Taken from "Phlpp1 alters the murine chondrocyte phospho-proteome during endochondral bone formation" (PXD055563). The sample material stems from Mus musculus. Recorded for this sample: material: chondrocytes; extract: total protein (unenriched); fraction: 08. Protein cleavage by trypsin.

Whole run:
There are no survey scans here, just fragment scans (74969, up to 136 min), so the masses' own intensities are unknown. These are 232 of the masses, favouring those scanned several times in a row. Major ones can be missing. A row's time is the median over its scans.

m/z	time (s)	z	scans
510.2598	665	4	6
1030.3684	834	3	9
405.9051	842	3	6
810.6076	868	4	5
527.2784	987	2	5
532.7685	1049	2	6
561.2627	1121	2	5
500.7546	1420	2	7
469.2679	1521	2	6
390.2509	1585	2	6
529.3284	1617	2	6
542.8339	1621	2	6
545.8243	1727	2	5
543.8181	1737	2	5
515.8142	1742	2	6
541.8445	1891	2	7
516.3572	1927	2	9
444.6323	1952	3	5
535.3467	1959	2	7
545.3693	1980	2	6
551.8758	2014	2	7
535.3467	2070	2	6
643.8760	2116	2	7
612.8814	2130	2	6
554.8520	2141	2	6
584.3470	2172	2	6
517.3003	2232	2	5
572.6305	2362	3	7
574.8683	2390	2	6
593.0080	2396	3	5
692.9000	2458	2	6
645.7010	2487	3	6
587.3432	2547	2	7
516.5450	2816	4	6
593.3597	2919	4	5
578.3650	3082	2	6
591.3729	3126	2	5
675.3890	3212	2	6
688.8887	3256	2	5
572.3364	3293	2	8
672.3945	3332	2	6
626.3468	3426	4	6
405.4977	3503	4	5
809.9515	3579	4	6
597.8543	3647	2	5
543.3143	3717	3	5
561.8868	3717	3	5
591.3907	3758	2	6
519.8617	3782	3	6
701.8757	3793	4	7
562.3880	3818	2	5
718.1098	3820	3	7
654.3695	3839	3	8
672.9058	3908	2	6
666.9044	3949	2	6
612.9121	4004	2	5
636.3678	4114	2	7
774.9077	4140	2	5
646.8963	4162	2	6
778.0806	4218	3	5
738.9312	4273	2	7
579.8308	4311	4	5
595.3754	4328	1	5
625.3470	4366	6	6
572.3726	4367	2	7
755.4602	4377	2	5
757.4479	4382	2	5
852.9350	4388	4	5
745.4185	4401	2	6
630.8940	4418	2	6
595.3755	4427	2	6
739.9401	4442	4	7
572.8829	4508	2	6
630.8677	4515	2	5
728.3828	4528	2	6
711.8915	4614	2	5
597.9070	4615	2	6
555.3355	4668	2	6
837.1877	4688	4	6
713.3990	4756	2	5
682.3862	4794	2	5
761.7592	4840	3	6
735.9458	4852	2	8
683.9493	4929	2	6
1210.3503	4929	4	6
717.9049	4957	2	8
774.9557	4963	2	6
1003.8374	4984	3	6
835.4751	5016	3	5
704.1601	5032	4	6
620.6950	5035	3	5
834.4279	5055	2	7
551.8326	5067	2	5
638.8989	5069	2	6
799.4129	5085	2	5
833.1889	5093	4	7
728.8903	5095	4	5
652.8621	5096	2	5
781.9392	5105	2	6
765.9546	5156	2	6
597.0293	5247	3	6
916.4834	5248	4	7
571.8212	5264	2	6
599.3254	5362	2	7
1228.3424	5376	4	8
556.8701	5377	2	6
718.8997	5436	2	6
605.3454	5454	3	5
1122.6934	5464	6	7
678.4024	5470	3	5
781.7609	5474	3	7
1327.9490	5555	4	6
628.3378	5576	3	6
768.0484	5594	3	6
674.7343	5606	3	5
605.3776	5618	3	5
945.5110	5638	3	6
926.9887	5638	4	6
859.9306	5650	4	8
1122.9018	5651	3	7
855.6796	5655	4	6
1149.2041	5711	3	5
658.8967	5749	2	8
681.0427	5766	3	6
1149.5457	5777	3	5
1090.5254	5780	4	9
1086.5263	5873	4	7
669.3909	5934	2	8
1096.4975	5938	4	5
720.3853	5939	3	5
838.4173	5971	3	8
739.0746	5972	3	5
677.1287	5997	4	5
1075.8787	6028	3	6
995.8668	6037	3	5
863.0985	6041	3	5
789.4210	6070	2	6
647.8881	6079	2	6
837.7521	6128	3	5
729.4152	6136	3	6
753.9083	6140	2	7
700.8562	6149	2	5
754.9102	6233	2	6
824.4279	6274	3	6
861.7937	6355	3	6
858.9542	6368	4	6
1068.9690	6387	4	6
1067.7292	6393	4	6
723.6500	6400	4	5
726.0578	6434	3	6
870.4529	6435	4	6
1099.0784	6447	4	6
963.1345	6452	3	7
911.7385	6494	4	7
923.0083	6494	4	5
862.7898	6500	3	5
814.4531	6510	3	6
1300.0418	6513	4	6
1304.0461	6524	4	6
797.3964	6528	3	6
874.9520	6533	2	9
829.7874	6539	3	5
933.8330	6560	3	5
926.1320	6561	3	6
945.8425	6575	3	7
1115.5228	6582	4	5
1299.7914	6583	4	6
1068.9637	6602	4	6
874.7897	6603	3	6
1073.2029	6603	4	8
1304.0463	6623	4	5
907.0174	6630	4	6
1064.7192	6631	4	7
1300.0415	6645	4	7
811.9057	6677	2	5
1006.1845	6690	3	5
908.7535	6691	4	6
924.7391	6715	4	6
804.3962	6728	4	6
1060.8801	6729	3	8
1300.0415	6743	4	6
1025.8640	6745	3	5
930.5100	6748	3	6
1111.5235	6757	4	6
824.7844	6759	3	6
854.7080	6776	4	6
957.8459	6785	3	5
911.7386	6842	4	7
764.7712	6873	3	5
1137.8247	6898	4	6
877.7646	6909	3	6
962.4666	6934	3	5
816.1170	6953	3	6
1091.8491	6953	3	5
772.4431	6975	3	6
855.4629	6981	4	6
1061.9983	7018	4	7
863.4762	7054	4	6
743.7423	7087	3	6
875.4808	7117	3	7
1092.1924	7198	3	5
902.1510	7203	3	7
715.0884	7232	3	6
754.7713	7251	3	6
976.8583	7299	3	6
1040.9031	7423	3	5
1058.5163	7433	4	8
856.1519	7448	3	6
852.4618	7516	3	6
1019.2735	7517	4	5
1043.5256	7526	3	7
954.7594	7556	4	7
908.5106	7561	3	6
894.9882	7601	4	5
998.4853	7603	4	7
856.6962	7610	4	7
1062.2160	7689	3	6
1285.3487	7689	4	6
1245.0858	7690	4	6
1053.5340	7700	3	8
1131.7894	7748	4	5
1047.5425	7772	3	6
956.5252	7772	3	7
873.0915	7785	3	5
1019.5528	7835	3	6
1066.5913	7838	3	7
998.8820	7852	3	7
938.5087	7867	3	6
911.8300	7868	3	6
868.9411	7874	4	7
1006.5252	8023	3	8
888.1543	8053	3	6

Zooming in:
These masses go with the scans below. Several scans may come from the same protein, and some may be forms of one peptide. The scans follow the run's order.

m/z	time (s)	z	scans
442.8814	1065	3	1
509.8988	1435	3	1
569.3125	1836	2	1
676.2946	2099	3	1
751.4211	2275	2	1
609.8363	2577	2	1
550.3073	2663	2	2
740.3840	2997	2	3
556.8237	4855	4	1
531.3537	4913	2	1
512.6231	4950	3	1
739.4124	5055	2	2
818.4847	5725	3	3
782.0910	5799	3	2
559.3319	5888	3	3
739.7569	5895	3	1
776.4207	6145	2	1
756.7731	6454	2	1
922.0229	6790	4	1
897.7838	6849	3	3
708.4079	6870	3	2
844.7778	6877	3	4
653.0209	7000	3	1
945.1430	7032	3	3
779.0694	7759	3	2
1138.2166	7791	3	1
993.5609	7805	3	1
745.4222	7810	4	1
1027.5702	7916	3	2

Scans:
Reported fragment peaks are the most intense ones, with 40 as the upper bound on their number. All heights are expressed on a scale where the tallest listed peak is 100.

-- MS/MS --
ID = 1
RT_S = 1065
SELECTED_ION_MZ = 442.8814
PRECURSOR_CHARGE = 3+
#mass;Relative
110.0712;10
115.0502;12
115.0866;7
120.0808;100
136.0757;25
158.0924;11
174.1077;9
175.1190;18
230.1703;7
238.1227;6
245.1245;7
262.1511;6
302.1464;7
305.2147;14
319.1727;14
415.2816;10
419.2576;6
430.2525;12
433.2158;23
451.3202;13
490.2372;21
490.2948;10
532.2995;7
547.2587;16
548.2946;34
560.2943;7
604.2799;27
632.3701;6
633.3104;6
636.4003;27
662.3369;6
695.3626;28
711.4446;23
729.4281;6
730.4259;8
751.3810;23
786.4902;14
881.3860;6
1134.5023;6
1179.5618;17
Peak assignments: y(1) 175.1190, y(2) 262.1511, y(3) 319.1727, y(5) 433.2158, y(6) 490.2372, y(7) 547.2587, y(8) 604.2799, b(2) 419.2576, y(1)-NH3 158.0924, y(2)-NH3 245.1245, y(3)-NH3 302.1464, b(12)-H2O 1134.5023, whole tag 305.2147
Interpretation: (tmtpro)-GGGSC(cam)GGGGGGSR, good, 90%

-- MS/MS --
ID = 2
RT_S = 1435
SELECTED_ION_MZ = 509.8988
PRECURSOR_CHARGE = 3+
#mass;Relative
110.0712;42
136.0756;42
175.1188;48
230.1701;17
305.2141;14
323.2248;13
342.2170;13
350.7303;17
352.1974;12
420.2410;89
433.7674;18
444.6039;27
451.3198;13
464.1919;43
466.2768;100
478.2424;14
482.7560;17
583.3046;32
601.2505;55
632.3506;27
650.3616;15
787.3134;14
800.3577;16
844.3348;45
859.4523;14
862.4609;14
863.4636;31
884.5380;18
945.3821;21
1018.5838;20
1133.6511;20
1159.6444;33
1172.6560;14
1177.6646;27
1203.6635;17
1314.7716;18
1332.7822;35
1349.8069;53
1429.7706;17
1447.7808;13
Peak assignments: y(1) 175.1188, y(3) 464.1919, y(4) 601.2505, y(6) 787.3134, y(7) 844.3348, y(8) 945.3821, b(1) 420.2410, b(2) 583.3046, Imm-H 110.0712, Imm-Y 136.0756, whole tag 305.2141
Interpretation: (tmtpro)-DYTGGEHC(cam)ER, firm, 99%

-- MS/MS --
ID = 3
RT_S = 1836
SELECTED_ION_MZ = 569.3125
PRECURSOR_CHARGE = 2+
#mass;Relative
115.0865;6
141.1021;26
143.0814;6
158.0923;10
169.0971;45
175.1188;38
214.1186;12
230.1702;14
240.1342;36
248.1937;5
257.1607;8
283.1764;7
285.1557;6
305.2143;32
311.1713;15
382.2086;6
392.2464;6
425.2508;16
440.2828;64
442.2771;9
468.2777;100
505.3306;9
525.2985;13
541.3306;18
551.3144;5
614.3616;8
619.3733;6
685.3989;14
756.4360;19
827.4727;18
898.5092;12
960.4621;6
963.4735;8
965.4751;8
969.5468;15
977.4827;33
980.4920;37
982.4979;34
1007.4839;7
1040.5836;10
Peak assignments: y(1) 175.1188, b(1) 392.2464, b(2) 505.3306, b(3) 619.3733, y(1)-NH3 158.0923, whole tag 305.2143
Interpretation: (tmtpro)-SLNSAGER, good, 90%

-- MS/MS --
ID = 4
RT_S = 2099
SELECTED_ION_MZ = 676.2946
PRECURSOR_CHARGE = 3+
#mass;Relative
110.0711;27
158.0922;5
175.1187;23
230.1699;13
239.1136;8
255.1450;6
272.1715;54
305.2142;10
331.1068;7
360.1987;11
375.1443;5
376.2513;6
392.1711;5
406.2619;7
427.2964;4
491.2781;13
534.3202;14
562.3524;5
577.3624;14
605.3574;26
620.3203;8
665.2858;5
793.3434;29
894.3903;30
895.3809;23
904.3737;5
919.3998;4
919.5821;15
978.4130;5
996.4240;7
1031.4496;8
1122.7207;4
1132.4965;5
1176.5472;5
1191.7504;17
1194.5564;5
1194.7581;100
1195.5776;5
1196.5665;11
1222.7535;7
Peak assignments: y(1) 175.1187, y(3) 392.1711, y(5) 665.2858, y(7) 793.3434, y(8) 894.3903, y(9) 1031.4496, y(10) 1132.4965, b(1) 376.2513, b(2) 491.2781, b(3) 620.3203, b(5) 895.3809, b(6) 996.4240, y(1)-NH3 158.0922, y(3)-NH3 375.1443, b(6)-H2O 978.4130, Imm-H 110.0711, whole tag 305.2142
Interpretation: (tmtpro)-ADEC(cam)DTHTGAC(cam)LGC(cam)R, firm, 99%

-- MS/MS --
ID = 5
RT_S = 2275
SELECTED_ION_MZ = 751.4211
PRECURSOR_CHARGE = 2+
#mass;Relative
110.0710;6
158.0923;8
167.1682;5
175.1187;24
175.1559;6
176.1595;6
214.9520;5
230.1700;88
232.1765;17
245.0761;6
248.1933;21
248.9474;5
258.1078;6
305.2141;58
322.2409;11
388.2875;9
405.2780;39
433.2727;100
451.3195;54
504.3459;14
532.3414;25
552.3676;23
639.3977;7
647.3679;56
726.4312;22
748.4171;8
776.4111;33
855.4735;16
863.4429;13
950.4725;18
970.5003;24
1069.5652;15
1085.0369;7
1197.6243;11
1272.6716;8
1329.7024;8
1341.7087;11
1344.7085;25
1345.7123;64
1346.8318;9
Peak assignments: y(1) 451.3195, y(2) 552.3676, y(3) 639.3977, y(4) 726.4312, y(5) 855.4735, y(6) 970.5003, y(7) 1069.5652, b(1) 433.2727, b(2) 532.3414, b(3) 647.3679, b(4) 776.4111, b(5) 863.4429, b(6) 950.4725, a(1) 405.2780, a(2) 504.3459, a(4) 748.4171, int(DE) 245.0761, whole tag 305.2141
Interpretation: (tmtpro)-QVDESSTK(tmtpro), firm, 99%

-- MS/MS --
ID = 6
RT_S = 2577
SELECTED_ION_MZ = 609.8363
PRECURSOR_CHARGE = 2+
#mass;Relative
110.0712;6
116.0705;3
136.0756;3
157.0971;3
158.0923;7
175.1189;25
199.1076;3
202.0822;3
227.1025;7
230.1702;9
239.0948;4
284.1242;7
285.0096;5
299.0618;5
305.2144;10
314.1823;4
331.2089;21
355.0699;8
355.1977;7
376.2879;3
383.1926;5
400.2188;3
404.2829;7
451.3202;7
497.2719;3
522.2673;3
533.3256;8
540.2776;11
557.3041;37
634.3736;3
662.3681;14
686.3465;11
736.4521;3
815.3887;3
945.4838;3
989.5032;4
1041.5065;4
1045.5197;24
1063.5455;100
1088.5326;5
Peak assignments: y(1) 175.1189, y(3) 331.2089, y(5) 557.3041, y(6) 686.3465, y(7) 815.3887, b(1) 404.2829, b(2) 533.3256, b(3) 662.3681, b(6) 945.4838, y(1)-NH3 158.0923, y(3)-NH3 314.1823, y(5)-NH3 540.2776, a(1) 376.2879, a(3) 634.3736, int(PEG) 284.1242, int(PEGV) 383.1926, whole tag 305.2144
Interpretation: (tmtpro)-VEEPEGVR, firm, 99%

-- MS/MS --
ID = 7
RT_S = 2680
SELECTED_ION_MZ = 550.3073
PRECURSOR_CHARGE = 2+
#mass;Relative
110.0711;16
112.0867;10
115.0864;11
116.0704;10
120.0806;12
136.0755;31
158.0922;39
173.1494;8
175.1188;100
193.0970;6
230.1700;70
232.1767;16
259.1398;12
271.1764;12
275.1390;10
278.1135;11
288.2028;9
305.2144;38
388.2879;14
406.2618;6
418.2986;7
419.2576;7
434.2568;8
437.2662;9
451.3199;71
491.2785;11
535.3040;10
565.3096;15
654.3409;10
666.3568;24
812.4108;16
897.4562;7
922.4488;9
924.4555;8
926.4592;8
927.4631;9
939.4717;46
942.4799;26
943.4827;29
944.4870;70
Peak assignments: y(1) 175.1188, y(2) 288.2028, y(6) 666.3568, b(1) 434.2568, b(2) 491.2785, b(3) 654.3409, b(5) 812.4108, y(1)-NH3 158.0922, y(2)-NH3 271.1764, a(1) 406.2618, Imm-R-NH3 112.0867, Imm-Y 136.0755, whole tag 305.2144
Interpretation: (tmtpro)-EGYTGLR, firm, 99%

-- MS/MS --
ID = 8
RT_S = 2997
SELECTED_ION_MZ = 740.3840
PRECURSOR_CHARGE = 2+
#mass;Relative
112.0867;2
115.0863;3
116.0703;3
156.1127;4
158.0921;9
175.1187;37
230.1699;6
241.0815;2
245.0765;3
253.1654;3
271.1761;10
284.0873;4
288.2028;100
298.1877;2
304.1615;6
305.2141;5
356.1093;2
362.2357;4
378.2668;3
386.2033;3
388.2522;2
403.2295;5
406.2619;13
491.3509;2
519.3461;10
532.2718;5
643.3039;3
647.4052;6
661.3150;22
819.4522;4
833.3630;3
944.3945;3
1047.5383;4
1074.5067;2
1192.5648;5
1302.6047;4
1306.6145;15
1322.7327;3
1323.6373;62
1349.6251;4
Peak assignments: y(1) 175.1187, y(2) 288.2028, y(3) 403.2295, y(4) 532.2718, y(5) 661.3150, y(7) 833.3630, y(9) 1074.5067, b(1) 406.2619, b(2) 519.3461, b(3) 647.4052, b(5) 819.4522, b(8) 1192.5648, y(1)-NH3 158.0921, y(2)-NH3 271.1761, y(3)-NH3 386.2033, y(5)-H2O 643.3039, y(8)-NH3 944.3945, a(1) 378.2668, a(2) 491.3509, int(DE) 245.0765, Imm-R-NH3 112.0867, whole tag 305.2141
Interpretation: (tmtpro)-TIQGDEEDLR, firm, 99%

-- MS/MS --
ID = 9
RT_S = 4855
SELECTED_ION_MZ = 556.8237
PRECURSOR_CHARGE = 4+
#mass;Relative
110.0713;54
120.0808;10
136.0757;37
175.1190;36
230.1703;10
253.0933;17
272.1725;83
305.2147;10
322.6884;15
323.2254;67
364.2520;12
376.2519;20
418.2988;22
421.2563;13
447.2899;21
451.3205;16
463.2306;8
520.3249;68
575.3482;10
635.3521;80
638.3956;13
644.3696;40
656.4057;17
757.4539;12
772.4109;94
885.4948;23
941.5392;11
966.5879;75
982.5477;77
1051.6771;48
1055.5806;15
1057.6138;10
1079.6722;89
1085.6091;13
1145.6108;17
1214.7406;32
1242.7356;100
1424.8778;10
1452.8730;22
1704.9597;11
Peak assignments: y(1) 175.1190, b(1) 418.2988, b(3) 656.4057, b(6) 941.5392, b(7) 1055.5806, y(9)-H2O 2+ 575.3482, b(3)-H2O 638.3956, Imm-H 110.0713, whole tag 305.2147
Interpretation: (tmtpro)-LHTLGDNLLDPRREIR at M+2, fair, 80%

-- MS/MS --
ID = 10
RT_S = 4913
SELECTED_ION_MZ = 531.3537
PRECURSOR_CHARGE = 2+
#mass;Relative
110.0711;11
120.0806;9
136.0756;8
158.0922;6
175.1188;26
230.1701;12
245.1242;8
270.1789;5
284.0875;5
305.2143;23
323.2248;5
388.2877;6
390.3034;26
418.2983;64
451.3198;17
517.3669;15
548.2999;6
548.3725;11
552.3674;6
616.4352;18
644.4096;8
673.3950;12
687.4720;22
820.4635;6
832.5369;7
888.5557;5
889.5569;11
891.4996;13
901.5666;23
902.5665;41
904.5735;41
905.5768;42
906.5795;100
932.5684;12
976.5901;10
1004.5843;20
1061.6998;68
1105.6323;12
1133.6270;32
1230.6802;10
Peak assignments: y(1) 175.1188, y(6) 644.4096, b(1) 418.2983, b(2) 517.3669, b(3) 616.4352, b(4) 687.4720, y(1)-NH3 158.0922, y(2)-NH3 245.1242, a(1) 390.3034, p 1061.6998, int(VVA) 270.1789, whole tag 305.2143
Interpretation: (tmtpro)-LVVALSR, firm, 99%

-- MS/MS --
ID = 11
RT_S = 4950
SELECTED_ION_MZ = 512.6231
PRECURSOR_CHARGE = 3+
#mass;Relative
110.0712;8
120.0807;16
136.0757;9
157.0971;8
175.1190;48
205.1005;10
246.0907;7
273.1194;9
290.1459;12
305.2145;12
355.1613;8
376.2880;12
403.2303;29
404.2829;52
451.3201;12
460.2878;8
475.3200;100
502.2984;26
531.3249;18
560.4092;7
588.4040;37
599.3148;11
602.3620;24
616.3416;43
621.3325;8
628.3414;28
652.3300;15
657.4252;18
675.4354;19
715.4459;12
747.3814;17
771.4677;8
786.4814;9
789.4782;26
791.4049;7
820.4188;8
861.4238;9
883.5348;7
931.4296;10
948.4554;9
Peak assignments: y(1) 175.1190, y(2) 290.1459, y(3) 403.2303, y(4) 502.2984, y(5) 616.3416, y(6) 747.3814, y(7) 861.4238, y(8) 948.4554, b(1) 404.2829, b(2) 475.3200, b(3) 588.4040, b(4) 675.4354, b(5) 789.4782, y(2)-NH3 273.1194, y(5)-NH3 599.3148, y(8)-NH3 931.4296, b(4)-H2O 657.4252, b(5)-H2O 771.4677, a(1) 376.2880, a(3) 560.4092, int(NM) 246.0907, whole tag 305.2145
Interpretation: (tmtpro)-VALSNMNVIDR, firm, 99%

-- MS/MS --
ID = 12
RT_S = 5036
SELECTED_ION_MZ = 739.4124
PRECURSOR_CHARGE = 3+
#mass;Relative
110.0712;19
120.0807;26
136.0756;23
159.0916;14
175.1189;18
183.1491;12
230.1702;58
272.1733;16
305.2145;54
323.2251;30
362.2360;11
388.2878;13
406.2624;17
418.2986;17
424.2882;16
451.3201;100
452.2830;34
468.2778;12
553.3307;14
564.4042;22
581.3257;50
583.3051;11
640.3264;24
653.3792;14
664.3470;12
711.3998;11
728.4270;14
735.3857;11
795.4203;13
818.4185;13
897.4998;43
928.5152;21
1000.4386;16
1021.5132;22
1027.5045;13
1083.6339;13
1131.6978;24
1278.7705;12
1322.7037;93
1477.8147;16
Peak assignments: y(1) 451.3201, y(2) 564.4042, b(3) 664.3470, b(4) 735.3857, b(7) 1021.5132, b(5)-H2O 818.4185, a(1) 406.2624, whole tag 305.2145
Interpretation: (tmtpro)-ETEATNAILM(ox)EQIK(tmtpro) at M+1, fair, 70%

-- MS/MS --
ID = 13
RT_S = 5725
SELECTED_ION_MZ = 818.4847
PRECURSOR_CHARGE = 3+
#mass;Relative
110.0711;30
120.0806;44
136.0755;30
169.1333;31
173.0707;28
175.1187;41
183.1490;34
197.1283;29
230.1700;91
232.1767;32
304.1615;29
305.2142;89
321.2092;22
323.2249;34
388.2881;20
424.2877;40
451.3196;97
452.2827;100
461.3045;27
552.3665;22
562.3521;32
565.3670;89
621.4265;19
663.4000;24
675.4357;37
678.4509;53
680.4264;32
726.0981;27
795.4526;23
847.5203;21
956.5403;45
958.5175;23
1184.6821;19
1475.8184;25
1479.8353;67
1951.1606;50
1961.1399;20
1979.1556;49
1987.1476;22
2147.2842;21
Peak assignments: no ion series assigned
Interpretation: no reliable match

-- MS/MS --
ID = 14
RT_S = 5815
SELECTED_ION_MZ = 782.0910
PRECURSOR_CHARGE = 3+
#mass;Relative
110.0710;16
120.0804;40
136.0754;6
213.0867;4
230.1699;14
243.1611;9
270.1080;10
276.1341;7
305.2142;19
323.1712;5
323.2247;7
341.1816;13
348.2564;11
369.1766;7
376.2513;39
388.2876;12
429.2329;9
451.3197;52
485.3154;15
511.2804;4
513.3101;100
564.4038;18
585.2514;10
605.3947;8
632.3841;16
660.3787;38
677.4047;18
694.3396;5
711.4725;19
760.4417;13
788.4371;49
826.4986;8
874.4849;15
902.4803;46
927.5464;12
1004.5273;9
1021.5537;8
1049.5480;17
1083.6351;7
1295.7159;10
Peak assignments: y(1) 451.3197, y(2) 564.4038, y(3) 711.4725, y(4) 826.4986, y(5) 927.5464, y(7) 1083.6351, y(9) 1295.7159, b(1) 376.2513, b(2) 513.3101, b(3) 660.3787, b(4) 788.4371, b(5) 902.4803, b(6) 1049.5480, a(1) 348.2564, a(2) 485.3154, a(3) 632.3841, a(4) 760.4417, a(5) 874.4849, a(6) 1021.5537, int(PN(deam)) 213.0867, int(PN(deam)G) 270.1080, int(FQ) 276.1341, int(PN(deam)GV) 369.1766, int(PN(deam)GVTD) 585.2514, Imm-H 110.0710, Imm-F 120.0804, whole tag 305.2142
Interpretation: (tmtpro)-AHFQNFPN(deam)GVTDFIK(tmtpro), firm, 98%

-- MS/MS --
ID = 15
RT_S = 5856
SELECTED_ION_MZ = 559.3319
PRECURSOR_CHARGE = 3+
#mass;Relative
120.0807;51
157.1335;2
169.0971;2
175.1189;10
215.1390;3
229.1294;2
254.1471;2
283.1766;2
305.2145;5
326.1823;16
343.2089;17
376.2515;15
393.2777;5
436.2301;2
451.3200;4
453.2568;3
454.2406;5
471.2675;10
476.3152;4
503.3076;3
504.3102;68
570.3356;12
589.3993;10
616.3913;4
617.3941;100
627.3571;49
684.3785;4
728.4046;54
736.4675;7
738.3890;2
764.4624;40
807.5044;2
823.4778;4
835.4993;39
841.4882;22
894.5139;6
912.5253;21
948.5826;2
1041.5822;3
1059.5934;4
Peak assignments: y(1) 175.1189, y(3) 343.2089, y(4) 471.2675, y(5) 570.3356, y(6) 627.3571, y(7) 728.4046, y(8) 841.4882, y(9) 912.5253, y(10) 1059.5934, b(1) 376.2515, b(2) 504.3102, b(3) 617.3941, b(4) 764.4624, b(5) 835.4993, b(6) 948.5826, y(2)-NH3 229.1294, y(3)-NH3 326.1823, y(4)-H2O 453.2568, y(4)-NH3 454.2406, y(8)-H2O 823.4778, y(9)-H2O 894.5139, y(10)-H2O 1041.5822, a(2) 476.3152, a(3) 589.3993, a(4) 736.4675, a(5) 807.5044, int(PA) 169.0971, int(LT) 215.1390, Imm-F 120.0807, whole tag 305.2145
Interpretation: (tmtpro)-AQLFALTGVQPAR, firm, 99%

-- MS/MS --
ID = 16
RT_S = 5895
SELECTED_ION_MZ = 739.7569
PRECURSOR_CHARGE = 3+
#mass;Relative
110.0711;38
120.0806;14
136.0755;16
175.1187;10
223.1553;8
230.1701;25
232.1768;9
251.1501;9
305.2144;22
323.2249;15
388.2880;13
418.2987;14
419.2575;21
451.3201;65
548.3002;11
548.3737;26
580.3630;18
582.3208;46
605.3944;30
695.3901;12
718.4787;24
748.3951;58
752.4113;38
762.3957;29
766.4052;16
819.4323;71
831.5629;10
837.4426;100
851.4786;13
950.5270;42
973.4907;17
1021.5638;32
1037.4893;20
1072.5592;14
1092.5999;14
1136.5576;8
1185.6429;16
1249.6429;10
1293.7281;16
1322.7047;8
Peak assignments: y(1) 451.3201, y(2) 548.3737, y(3) 605.3944, y(4) 718.4787, y(5) 831.5629, b(1) 419.2575, b(2) 548.3002, b(4) 762.3957, b(6) 1037.4893, b(7) 1136.5576, b(8) 1249.6429, b(6)-CH4SO 973.4907, b(7)-CH4SO 1072.5592, b(8)-CH4SO 1185.6429, b(9)-CH4SO 1322.7047, Imm-H 110.0711, whole tag 305.2144
Interpretation: (tmtpro)-NEVDM(ox)QVLHLLGPK(tmtpro), firm, 99%

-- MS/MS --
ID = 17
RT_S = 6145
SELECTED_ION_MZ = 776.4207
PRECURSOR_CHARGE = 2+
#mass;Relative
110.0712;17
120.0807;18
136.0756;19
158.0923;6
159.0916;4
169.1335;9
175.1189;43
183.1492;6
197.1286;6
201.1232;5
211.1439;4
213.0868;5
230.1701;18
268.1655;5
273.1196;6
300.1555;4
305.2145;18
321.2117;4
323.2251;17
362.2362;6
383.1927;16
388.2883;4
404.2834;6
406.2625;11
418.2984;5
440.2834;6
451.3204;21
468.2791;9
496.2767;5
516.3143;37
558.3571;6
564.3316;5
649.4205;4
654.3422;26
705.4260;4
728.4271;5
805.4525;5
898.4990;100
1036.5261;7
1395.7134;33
Peak assignments: y(1) 175.1189, y(4) 516.3143, y(8) 898.4990, b(1) 468.2791, b(3) 654.3422, b(7) 1036.5261, y(1)-NH3 158.0923, y(2)-NH3 273.1196, a(1) 440.2834, int(PV-CO) 169.1335, int(PV) 197.1286, int(DP) 213.0868, int(PVA) 268.1655, int(ADL) 300.1555, int(ADPV) 383.1927, int(PVADL) 496.2767, Imm-Y 136.0756, whole tag 305.2145
Interpretation: (tmtpro)-YADPVADLLDR, good, 90%

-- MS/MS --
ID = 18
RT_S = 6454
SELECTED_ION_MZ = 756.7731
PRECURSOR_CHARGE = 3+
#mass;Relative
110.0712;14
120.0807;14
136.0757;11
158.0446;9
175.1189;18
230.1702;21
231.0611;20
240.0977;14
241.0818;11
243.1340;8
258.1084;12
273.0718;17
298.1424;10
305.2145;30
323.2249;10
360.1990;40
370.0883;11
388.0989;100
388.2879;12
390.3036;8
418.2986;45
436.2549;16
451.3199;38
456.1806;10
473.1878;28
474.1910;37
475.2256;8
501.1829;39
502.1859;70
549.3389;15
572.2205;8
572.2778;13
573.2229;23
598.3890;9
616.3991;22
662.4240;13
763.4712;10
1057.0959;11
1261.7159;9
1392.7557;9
Peak assignments: y(1) 175.1189, y(3) 360.1990, y(4) 475.2256, y(5) 572.2778, y(9) 1261.7159, y(10) 1392.7557, b(1) 436.2549, b(2) 549.3389, b(3) 662.4240, b(4) 763.4712, whole tag 305.2145
Interpretation: (tmtpro)-MLITIMGTVK(tmtpro)PN(deam)ANR, good, 95%

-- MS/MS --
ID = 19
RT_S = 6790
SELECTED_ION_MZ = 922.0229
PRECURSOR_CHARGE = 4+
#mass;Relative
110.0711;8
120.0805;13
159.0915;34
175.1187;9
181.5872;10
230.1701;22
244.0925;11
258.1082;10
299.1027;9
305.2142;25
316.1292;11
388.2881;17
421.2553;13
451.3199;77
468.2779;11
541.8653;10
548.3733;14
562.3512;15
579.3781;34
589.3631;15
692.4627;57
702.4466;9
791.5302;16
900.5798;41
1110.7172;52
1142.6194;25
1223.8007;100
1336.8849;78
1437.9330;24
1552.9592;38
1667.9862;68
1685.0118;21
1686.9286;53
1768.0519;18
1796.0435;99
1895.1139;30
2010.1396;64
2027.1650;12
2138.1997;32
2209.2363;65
Peak assignments: y(1) 451.3199, y(2) 579.3781, y(3) 692.4627, y(4) 791.5302, b(1) 468.2779, b(2) 900.5798, b(4) 1110.7172, b(5) 1223.8007, b(6) 1336.8849, b(7) 1437.9330, b(8) 1552.9592, b(9) 1667.9862, b(10) 1796.0435, b(11) 1895.1139, b(12) 2010.1396, b(13) 2138.1997, b(14) 2209.2363, y(2)-NH3 562.3512, a(10) 1768.0519, int(DQ) 244.0925, int(EQ) 258.1082, int(WE) 316.1292, Imm-W 159.0915, whole tag 305.2142
Interpretation: (tmtpro)-YK(tmtpro)PIILTDDQVDQALWEEQVLQK(tmtpro), firm, 99%

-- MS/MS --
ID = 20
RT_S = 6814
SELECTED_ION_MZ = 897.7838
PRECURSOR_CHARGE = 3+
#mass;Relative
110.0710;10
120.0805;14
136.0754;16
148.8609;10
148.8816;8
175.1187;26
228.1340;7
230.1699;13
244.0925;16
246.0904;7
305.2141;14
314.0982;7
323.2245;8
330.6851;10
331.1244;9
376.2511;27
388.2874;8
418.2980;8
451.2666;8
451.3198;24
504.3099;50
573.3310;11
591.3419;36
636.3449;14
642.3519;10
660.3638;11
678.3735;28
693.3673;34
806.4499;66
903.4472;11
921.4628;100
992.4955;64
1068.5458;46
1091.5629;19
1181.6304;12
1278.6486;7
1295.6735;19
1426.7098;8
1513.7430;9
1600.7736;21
Peak assignments: y(1) 175.1187, y(3) 451.2666, y(5) 636.3449, y(6) 693.3673, y(7) 806.4499, y(9) 1068.5458, y(10) 1181.6304, y(11) 1295.6735, y(12) 1426.7098, y(13) 1513.7430, y(14) 1600.7736, b(1) 376.2511, b(2) 504.3099, b(3) 591.3419, b(4) 678.3735, b(6) 921.4628, b(7) 992.4955, b(8) 1091.5629, y(11)-NH3 1278.6486, b(3)-H2O 573.3310, b(4)-H2O 660.3638, b(6)-H2O 903.4472, int(NL) 228.1340, int(QD) 244.0925, int(MN) 246.0904, int(SQD) 331.1244, Imm-F 120.0805, Imm-Y 136.0754, whole tag 305.2141
Interpretation: (tmtpro)-AQSSQDAVSSMNLFDLGGQYLR, firm, 99%

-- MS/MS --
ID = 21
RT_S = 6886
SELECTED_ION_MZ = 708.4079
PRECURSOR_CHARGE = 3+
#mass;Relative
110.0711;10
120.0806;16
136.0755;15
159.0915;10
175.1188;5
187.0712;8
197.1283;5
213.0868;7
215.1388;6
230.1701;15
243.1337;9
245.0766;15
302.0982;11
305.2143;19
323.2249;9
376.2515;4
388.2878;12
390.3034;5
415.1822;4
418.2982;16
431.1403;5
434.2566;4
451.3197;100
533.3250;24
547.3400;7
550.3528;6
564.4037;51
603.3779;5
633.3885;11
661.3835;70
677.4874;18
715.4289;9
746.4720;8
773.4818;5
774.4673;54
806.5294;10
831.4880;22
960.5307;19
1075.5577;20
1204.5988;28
Peak assignments: y(1) 451.3197, y(2) 564.4037, y(3) 677.4874, y(4) 806.5294, b(1) 418.2982, b(2) 533.3250, b(3) 661.3835, b(4) 774.4673, b(5) 831.4880, b(6) 960.5307, b(7) 1075.5577, b(8) 1204.5988, a(1) 390.3034, a(3) 633.3885, a(4) 746.4720, int(GE) 187.0712, int(EL-CO) 215.1388, int(EL) 243.1337, int(ED) 245.0766, int(GED) 302.0982, int(IGED) 415.1822, int(GEDE) 431.1403, whole tag 305.2143
Interpretation: (tmtpro)-LDQIGEDELELLK(tmtpro), firm, 99%

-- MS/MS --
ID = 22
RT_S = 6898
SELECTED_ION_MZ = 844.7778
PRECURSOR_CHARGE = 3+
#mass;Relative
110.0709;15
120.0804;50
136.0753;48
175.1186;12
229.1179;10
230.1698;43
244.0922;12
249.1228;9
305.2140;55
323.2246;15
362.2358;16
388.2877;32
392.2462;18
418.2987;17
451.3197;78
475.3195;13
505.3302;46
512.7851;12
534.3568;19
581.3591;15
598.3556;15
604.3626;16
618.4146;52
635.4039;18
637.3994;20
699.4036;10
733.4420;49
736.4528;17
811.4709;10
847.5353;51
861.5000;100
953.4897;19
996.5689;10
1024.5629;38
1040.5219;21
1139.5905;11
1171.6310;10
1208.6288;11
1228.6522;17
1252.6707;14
Peak assignments: y(1) 451.3197, y(2) 598.3556, y(3) 699.4036, b(1) 392.2462, b(2) 505.3302, b(3) 618.4146, b(4) 733.4420, b(5) 861.5000, b(6) 1024.5629, b(7) 1171.6310, b(8) 1228.6522, y(2)-CH4SO 534.3568, y(3)-CH4SO 635.4039, y(4)-CH4SO 736.4528, a(6) 996.5689, int(ID) 229.1179, int(DQ) 244.0922, Imm-F 120.0804, Imm-Y 136.0753, whole tag 305.2140
Interpretation: (tmtpro)-SLIDQYFGVEFETTM(ox)K(tmtpro), firm, 99%

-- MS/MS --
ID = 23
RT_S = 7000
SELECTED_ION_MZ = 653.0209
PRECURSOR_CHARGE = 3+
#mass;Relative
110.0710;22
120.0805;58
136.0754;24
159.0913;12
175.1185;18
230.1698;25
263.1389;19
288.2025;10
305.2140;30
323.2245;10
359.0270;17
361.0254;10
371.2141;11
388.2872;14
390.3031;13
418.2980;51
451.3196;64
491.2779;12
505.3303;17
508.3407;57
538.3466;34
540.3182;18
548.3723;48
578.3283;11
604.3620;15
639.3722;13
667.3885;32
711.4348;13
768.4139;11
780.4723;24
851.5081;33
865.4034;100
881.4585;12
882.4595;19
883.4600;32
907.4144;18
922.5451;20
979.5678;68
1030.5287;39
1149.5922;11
Peak assignments: y(1) 175.1185, y(2) 288.2025, y(4) 538.3466, y(5) 667.3885, y(6) 780.4723, y(7) 851.5081, y(8) 922.5451, y(9) 979.5678, b(1) 418.2980, b(2) 578.3283, b(5) 865.4034, a(1) 390.3031, Imm-H 110.0710, whole tag 305.2140
Interpretation: (tmtpro)-IC(cam)DGDLGAALEHLLR, firm, 99%

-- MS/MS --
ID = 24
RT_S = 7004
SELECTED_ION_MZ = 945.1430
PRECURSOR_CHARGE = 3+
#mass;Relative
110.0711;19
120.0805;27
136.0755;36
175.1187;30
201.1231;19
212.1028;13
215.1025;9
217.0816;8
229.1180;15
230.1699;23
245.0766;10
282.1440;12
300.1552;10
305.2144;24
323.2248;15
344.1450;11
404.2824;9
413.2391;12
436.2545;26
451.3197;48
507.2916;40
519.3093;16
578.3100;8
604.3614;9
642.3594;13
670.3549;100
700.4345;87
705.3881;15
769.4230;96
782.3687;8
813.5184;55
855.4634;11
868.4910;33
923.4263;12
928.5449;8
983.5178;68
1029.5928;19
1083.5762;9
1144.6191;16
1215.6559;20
Peak assignments: y(1) 175.1187, y(6) 700.4345, y(7) 813.5184, y(8) 928.5449, y(9) 1029.5928, y(10) 1144.6191, y(11) 1215.6559, b(1) 436.2545, b(2) 507.2916, b(3) 670.3549, b(4) 769.4230, b(5) 868.4910, b(6) 983.5178, a(3) 642.3594, int(DL-CO) 201.1231, int(VD) 215.1025, int(DT) 217.0816, int(DL) 229.1180, int(DE) 245.0766, int(PTT-H2O) 282.1440, int(PTT) 300.1552, int(DLD) 344.1450, int(IPTT) 413.2391, Imm-Y 136.0755, whole tag 305.2144
Interpretation: (tmtpro)-MAYVVDLDDEYADTDIPTTLIR, firm, 99%

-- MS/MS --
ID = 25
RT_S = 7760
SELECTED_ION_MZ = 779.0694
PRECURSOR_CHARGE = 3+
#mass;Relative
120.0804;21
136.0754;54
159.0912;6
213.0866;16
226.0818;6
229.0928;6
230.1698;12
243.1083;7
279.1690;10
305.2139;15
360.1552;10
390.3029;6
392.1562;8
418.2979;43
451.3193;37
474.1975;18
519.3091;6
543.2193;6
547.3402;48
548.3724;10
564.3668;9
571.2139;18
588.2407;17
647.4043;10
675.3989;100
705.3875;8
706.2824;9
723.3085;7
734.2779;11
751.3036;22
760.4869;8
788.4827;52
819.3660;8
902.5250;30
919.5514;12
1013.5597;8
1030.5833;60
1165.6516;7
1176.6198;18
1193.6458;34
Peak assignments: y(2) 279.1690, b(1) 418.2979, b(2) 547.3402, b(3) 675.3989, b(4) 788.4827, b(5) 902.5250, b(6) 1030.5833, b(7) 1193.6458, b(6)-NH3 1013.5597, b(7)-NH3 1176.6198, a(1) 390.3029, a(3) 647.4043, a(4) 760.4869, a(7) 1165.6516, int(PD) 213.0866, int(NN) 229.0928, int(NQ) 243.1083, int(PDF) 360.1552, int(NNY) 392.1562, int(PDFN) 474.1975, int(PDFNN) 588.2407, int(PDFNNY) 751.3036, Imm-F 120.0804, Imm-Y 136.0754, whole tag 305.2139
Interpretation: (tmtpro)-LEQLNQYPDFNNYLIF, firm, 99%

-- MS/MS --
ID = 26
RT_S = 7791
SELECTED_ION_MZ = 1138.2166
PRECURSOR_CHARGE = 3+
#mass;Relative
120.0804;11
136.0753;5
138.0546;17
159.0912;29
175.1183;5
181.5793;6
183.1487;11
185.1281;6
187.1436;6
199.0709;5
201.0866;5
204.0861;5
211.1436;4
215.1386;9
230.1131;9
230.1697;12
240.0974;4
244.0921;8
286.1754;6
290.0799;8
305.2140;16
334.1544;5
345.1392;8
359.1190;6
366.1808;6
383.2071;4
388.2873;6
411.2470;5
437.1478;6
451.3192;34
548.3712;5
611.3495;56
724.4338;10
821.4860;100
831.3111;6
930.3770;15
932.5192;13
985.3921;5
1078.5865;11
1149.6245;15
Peak assignments: y(1) 451.3192, y(2) 611.3495, y(3) 724.4338, y(4) 821.4860, y(4) 2+ 411.2470, y(6) 1078.5865, y(7) 1149.6245, b(2) 230.1131, b(3) 345.1392, b(7) 831.3111, b(8) 930.3770, y(5)-NH3 932.5192, int(PI-CO) 183.1487, int(AL) 185.1281, int(LT-CO) 187.1436, int(EA) 201.0866, int(PI) 211.1436, int(LT) 215.1386, int(QD) 244.0921, int(TLA) 286.1754, int(C(cam)E) 290.0799, int(FW) 334.1544, int(DQD) 359.1190, int(C(cam)EF) 437.1478, Imm-F 120.0804, Imm-W 159.0912, whole tag 305.2140
Interpretation: TQDQDENVALEAC(cam)EFWLTLAEQPIC(cam)K(tmtpro), good, 90%

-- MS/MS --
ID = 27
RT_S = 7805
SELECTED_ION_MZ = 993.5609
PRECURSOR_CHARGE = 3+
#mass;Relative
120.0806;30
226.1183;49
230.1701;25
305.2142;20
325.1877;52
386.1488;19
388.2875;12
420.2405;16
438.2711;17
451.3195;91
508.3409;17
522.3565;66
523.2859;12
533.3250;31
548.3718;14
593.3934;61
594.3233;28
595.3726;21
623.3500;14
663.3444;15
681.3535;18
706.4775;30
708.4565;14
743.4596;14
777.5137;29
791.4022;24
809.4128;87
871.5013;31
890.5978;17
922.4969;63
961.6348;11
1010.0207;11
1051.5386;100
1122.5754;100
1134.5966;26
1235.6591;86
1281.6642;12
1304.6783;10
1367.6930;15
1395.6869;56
Peak assignments: y(1) 451.3195, y(2) 522.3565, y(3) 593.3934, y(4) 706.4775, y(5) 777.5137, y(6) 890.5978, y(7) 961.6348, b(2) 523.2859, b(3) 594.3233, b(4) 681.3535, b(5) 809.4128, b(6) 922.4969, b(7) 1051.5386, b(8) 1122.5754, b(9) 1235.6591, b(10) 1395.6869, b(4)-H2O 663.3444, b(5)-H2O 791.4022, a(10) 1367.6930, int(PQ) 226.1183, int(PQV) 325.1877, int(C(cam)PQ) 386.1488, int(PQVI) 438.2711, int(PQVINA) 623.3500, whole tag 305.2142
Interpretation: (tmtpro)-MSASQLEALC(cam)PQVINAALALAAK(tmtpro), firm, 99%

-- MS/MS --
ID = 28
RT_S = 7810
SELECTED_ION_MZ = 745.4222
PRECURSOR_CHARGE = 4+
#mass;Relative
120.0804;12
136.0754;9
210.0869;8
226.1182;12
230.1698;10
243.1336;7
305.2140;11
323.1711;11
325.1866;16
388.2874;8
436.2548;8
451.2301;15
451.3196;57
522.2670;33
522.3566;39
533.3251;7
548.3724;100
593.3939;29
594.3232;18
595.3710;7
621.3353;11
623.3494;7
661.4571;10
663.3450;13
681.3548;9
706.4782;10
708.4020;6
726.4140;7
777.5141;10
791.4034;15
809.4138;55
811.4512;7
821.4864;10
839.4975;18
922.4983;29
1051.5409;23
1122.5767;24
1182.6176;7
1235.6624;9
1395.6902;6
The same neutral mass as scan 27, in a different charge state and at about the same time. Recurring here: scan 27's b(8), b(9), b(10), y(1), y(2), y(3), y(4) and y(5).
Peak assignments: y(1) 451.3196, y(2) 522.3566, y(3) 593.3939, y(4) 706.4782, y(5) 777.5141, b(1) 436.2548, b(3) 594.3232, b(4) 681.3548, b(5) 809.4138, b(6) 922.4983, b(7) 1051.5409, b(8) 1122.5767, b(9) 1235.6624, b(10) 1395.6902, b(4)-H2O 663.3450, b(5)-H2O 791.4034, int(PQ) 226.1182, int(LE) 243.1336, int(PQV) 325.1866, int(PQVINA) 623.3494, whole tag 305.2140
Interpretation: (tmtpro)-MSASQLEALC(cam)PQVINAALALAAK(tmtpro), firm, 99%

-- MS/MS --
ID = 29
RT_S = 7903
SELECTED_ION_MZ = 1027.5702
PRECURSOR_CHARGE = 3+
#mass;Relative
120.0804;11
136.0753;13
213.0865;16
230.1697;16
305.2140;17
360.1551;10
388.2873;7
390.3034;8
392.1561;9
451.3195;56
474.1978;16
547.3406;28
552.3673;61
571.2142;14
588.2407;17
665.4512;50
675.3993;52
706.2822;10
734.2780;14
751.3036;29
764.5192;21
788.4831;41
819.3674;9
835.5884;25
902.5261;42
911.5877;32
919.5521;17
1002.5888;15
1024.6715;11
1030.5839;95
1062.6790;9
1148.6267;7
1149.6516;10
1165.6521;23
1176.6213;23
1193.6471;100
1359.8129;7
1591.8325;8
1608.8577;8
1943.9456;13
Compared with scan 25, this peptide measures about 745.50 Da heavier. The peaks in common include scan 25's b(2), b(3), b(4), b(5), b(6) and b(7). Shifted by that mass: scan 25's y(2) to 1024.6715 (y(6) here).
Peak assignments: y(1) 451.3195, y(2) 552.3673, y(3) 665.4512, y(4) 764.5192, y(5) 911.5877, y(6) 1024.6715, b(2) 547.3406, b(3) 675.3993, b(4) 788.4831, b(5) 902.5261, b(6) 1030.5839, b(7) 1193.6471, b(13) 1943.9456, b(7)-NH3 1176.6213, a(1) 390.3034, a(6) 1002.5888, a(7) 1165.6521, int(PD) 213.0865, int(PDF) 360.1551, int(NNY) 392.1561, int(PDFN) 474.1978, int(PDFNN) 588.2407, int(PDFNNY) 751.3036, Imm-F 120.0804, Imm-Y 136.0753, whole tag 305.2140
Interpretation: (tmtpro)-LEQLNQYPDFNNYLIFVLTK(tmtpro), firm, 99%

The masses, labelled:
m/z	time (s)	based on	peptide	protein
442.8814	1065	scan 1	(tmtpro)-GGGSC(cam)GGGGGGSR	Dhx57
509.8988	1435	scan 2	(tmtpro)-DYTGGEHC(cam)ER	Lamb2
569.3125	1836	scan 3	(tmtpro)-SLNSAGER	Lamb2
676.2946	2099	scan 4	(tmtpro)-ADEC(cam)DTHTGAC(cam)LGC(cam)R	Lamb2
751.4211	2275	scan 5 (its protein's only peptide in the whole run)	(tmtpro)-QVDESSTK(tmtpro)	Ercc3 (rests on one peptide)
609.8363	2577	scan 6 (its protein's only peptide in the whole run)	(tmtpro)-VEEPEGVR	Zcchc3 (rests on one peptide)
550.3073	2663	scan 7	(tmtpro)-EGYTGLR	Lamb2
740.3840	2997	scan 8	(tmtpro)-TIQGDEEDLR	Napa
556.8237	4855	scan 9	(tmtpro)-LHTLGDNLLDPRREIR at M+2 (uncertain)	Lamb2, if the peptide is right
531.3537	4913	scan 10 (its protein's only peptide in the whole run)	(tmtpro)-LVVALSR	Ncapg (rests on one peptide)
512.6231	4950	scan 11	(tmtpro)-VALSNMNVIDR	Npepps
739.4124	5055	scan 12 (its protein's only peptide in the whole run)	(tmtpro)-ETEATNAILM(ox)EQIK(tmtpro) at M+1 (uncertain)	Gcc2, if the peptide is right (rests on one peptide)
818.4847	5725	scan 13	unlabelled	-
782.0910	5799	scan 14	(tmtpro)-AHFQNFPN(deam)GVTDFIK(tmtpro)	Tnpo1
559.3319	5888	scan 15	(tmtpro)-AQLFALTGVQPAR	Usp14
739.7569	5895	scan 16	(tmtpro)-NEVDM(ox)QVLHLLGPK(tmtpro)	Qars1
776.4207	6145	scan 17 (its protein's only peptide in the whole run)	(tmtpro)-YADPVADLLDR	Ctdspl (rests on one peptide)
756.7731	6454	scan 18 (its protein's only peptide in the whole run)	(tmtpro)-MLITIMGTVK(tmtpro)PN(deam)ANR	Lgals3 (rests on one peptide)
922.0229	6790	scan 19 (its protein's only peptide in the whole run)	(tmtpro)-YK(tmtpro)PIILTDDQVDQALWEEQVLQK(tmtpro)	Timm29 (rests on one peptide)
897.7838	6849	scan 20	(tmtpro)-AQSSQDAVSSMNLFDLGGQYLR	Puf60
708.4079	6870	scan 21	(tmtpro)-LDQIGEDELELLK(tmtpro)	Txndc9
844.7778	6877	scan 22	(tmtpro)-SLIDQYFGVEFETTM(ox)K(tmtpro)	Usp14
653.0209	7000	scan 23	(tmtpro)-IC(cam)DGDLGAALEHLLR	Dhx57
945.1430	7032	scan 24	(tmtpro)-MAYVVDLDDEYADTDIPTTLIR	Ik
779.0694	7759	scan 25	(tmtpro)-LEQLNQYPDFNNYLIF	Tnpo1
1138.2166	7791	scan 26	TQDQDENVALEAC(cam)EFWLTLAEQPIC(cam)K(tmtpro)	Tnpo1
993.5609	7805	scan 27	(tmtpro)-MSASQLEALC(cam)PQVINAALALAAK(tmtpro)	Ctnna1
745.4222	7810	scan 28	(tmtpro)-MSASQLEALC(cam)PQVINAALALAAK(tmtpro)	Ctnna1
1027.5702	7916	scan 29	(tmtpro)-LEQLNQYPDFNNYLIFVLTK(tmtpro)	Tnpo1

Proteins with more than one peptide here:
- Scans 1 and 23: 2 peptides of Putative ATP-dependent RNA helicase DHX57 (Dhx57, Q6P5D3). These scans cover residues 40-52 and 205-219 of its 1388 residues.
- Scans 2, 3, 4 and 7: 4 peptides of Laminin subunit beta-2 (Lamb2, Q61292). These scans cover residues 884-908, 959-965 and 1653-1660 of its 1799 residues. Scan 9 may belong here too.
- Scans 14, 25, 26 and 29: 4 peptides of Transportin-1 (Tnpo1, Q8BFY9). These scans cover residues 45-64, 86-100 and 273-298 of its 898 residues.
- Scans 15 and 22: 2 peptides of Ubiquitin carboxyl-terminal hydrolase 14 (Usp14, Q9JMA1). These scans cover residues 31-43 and 241-256 of its 493 residues.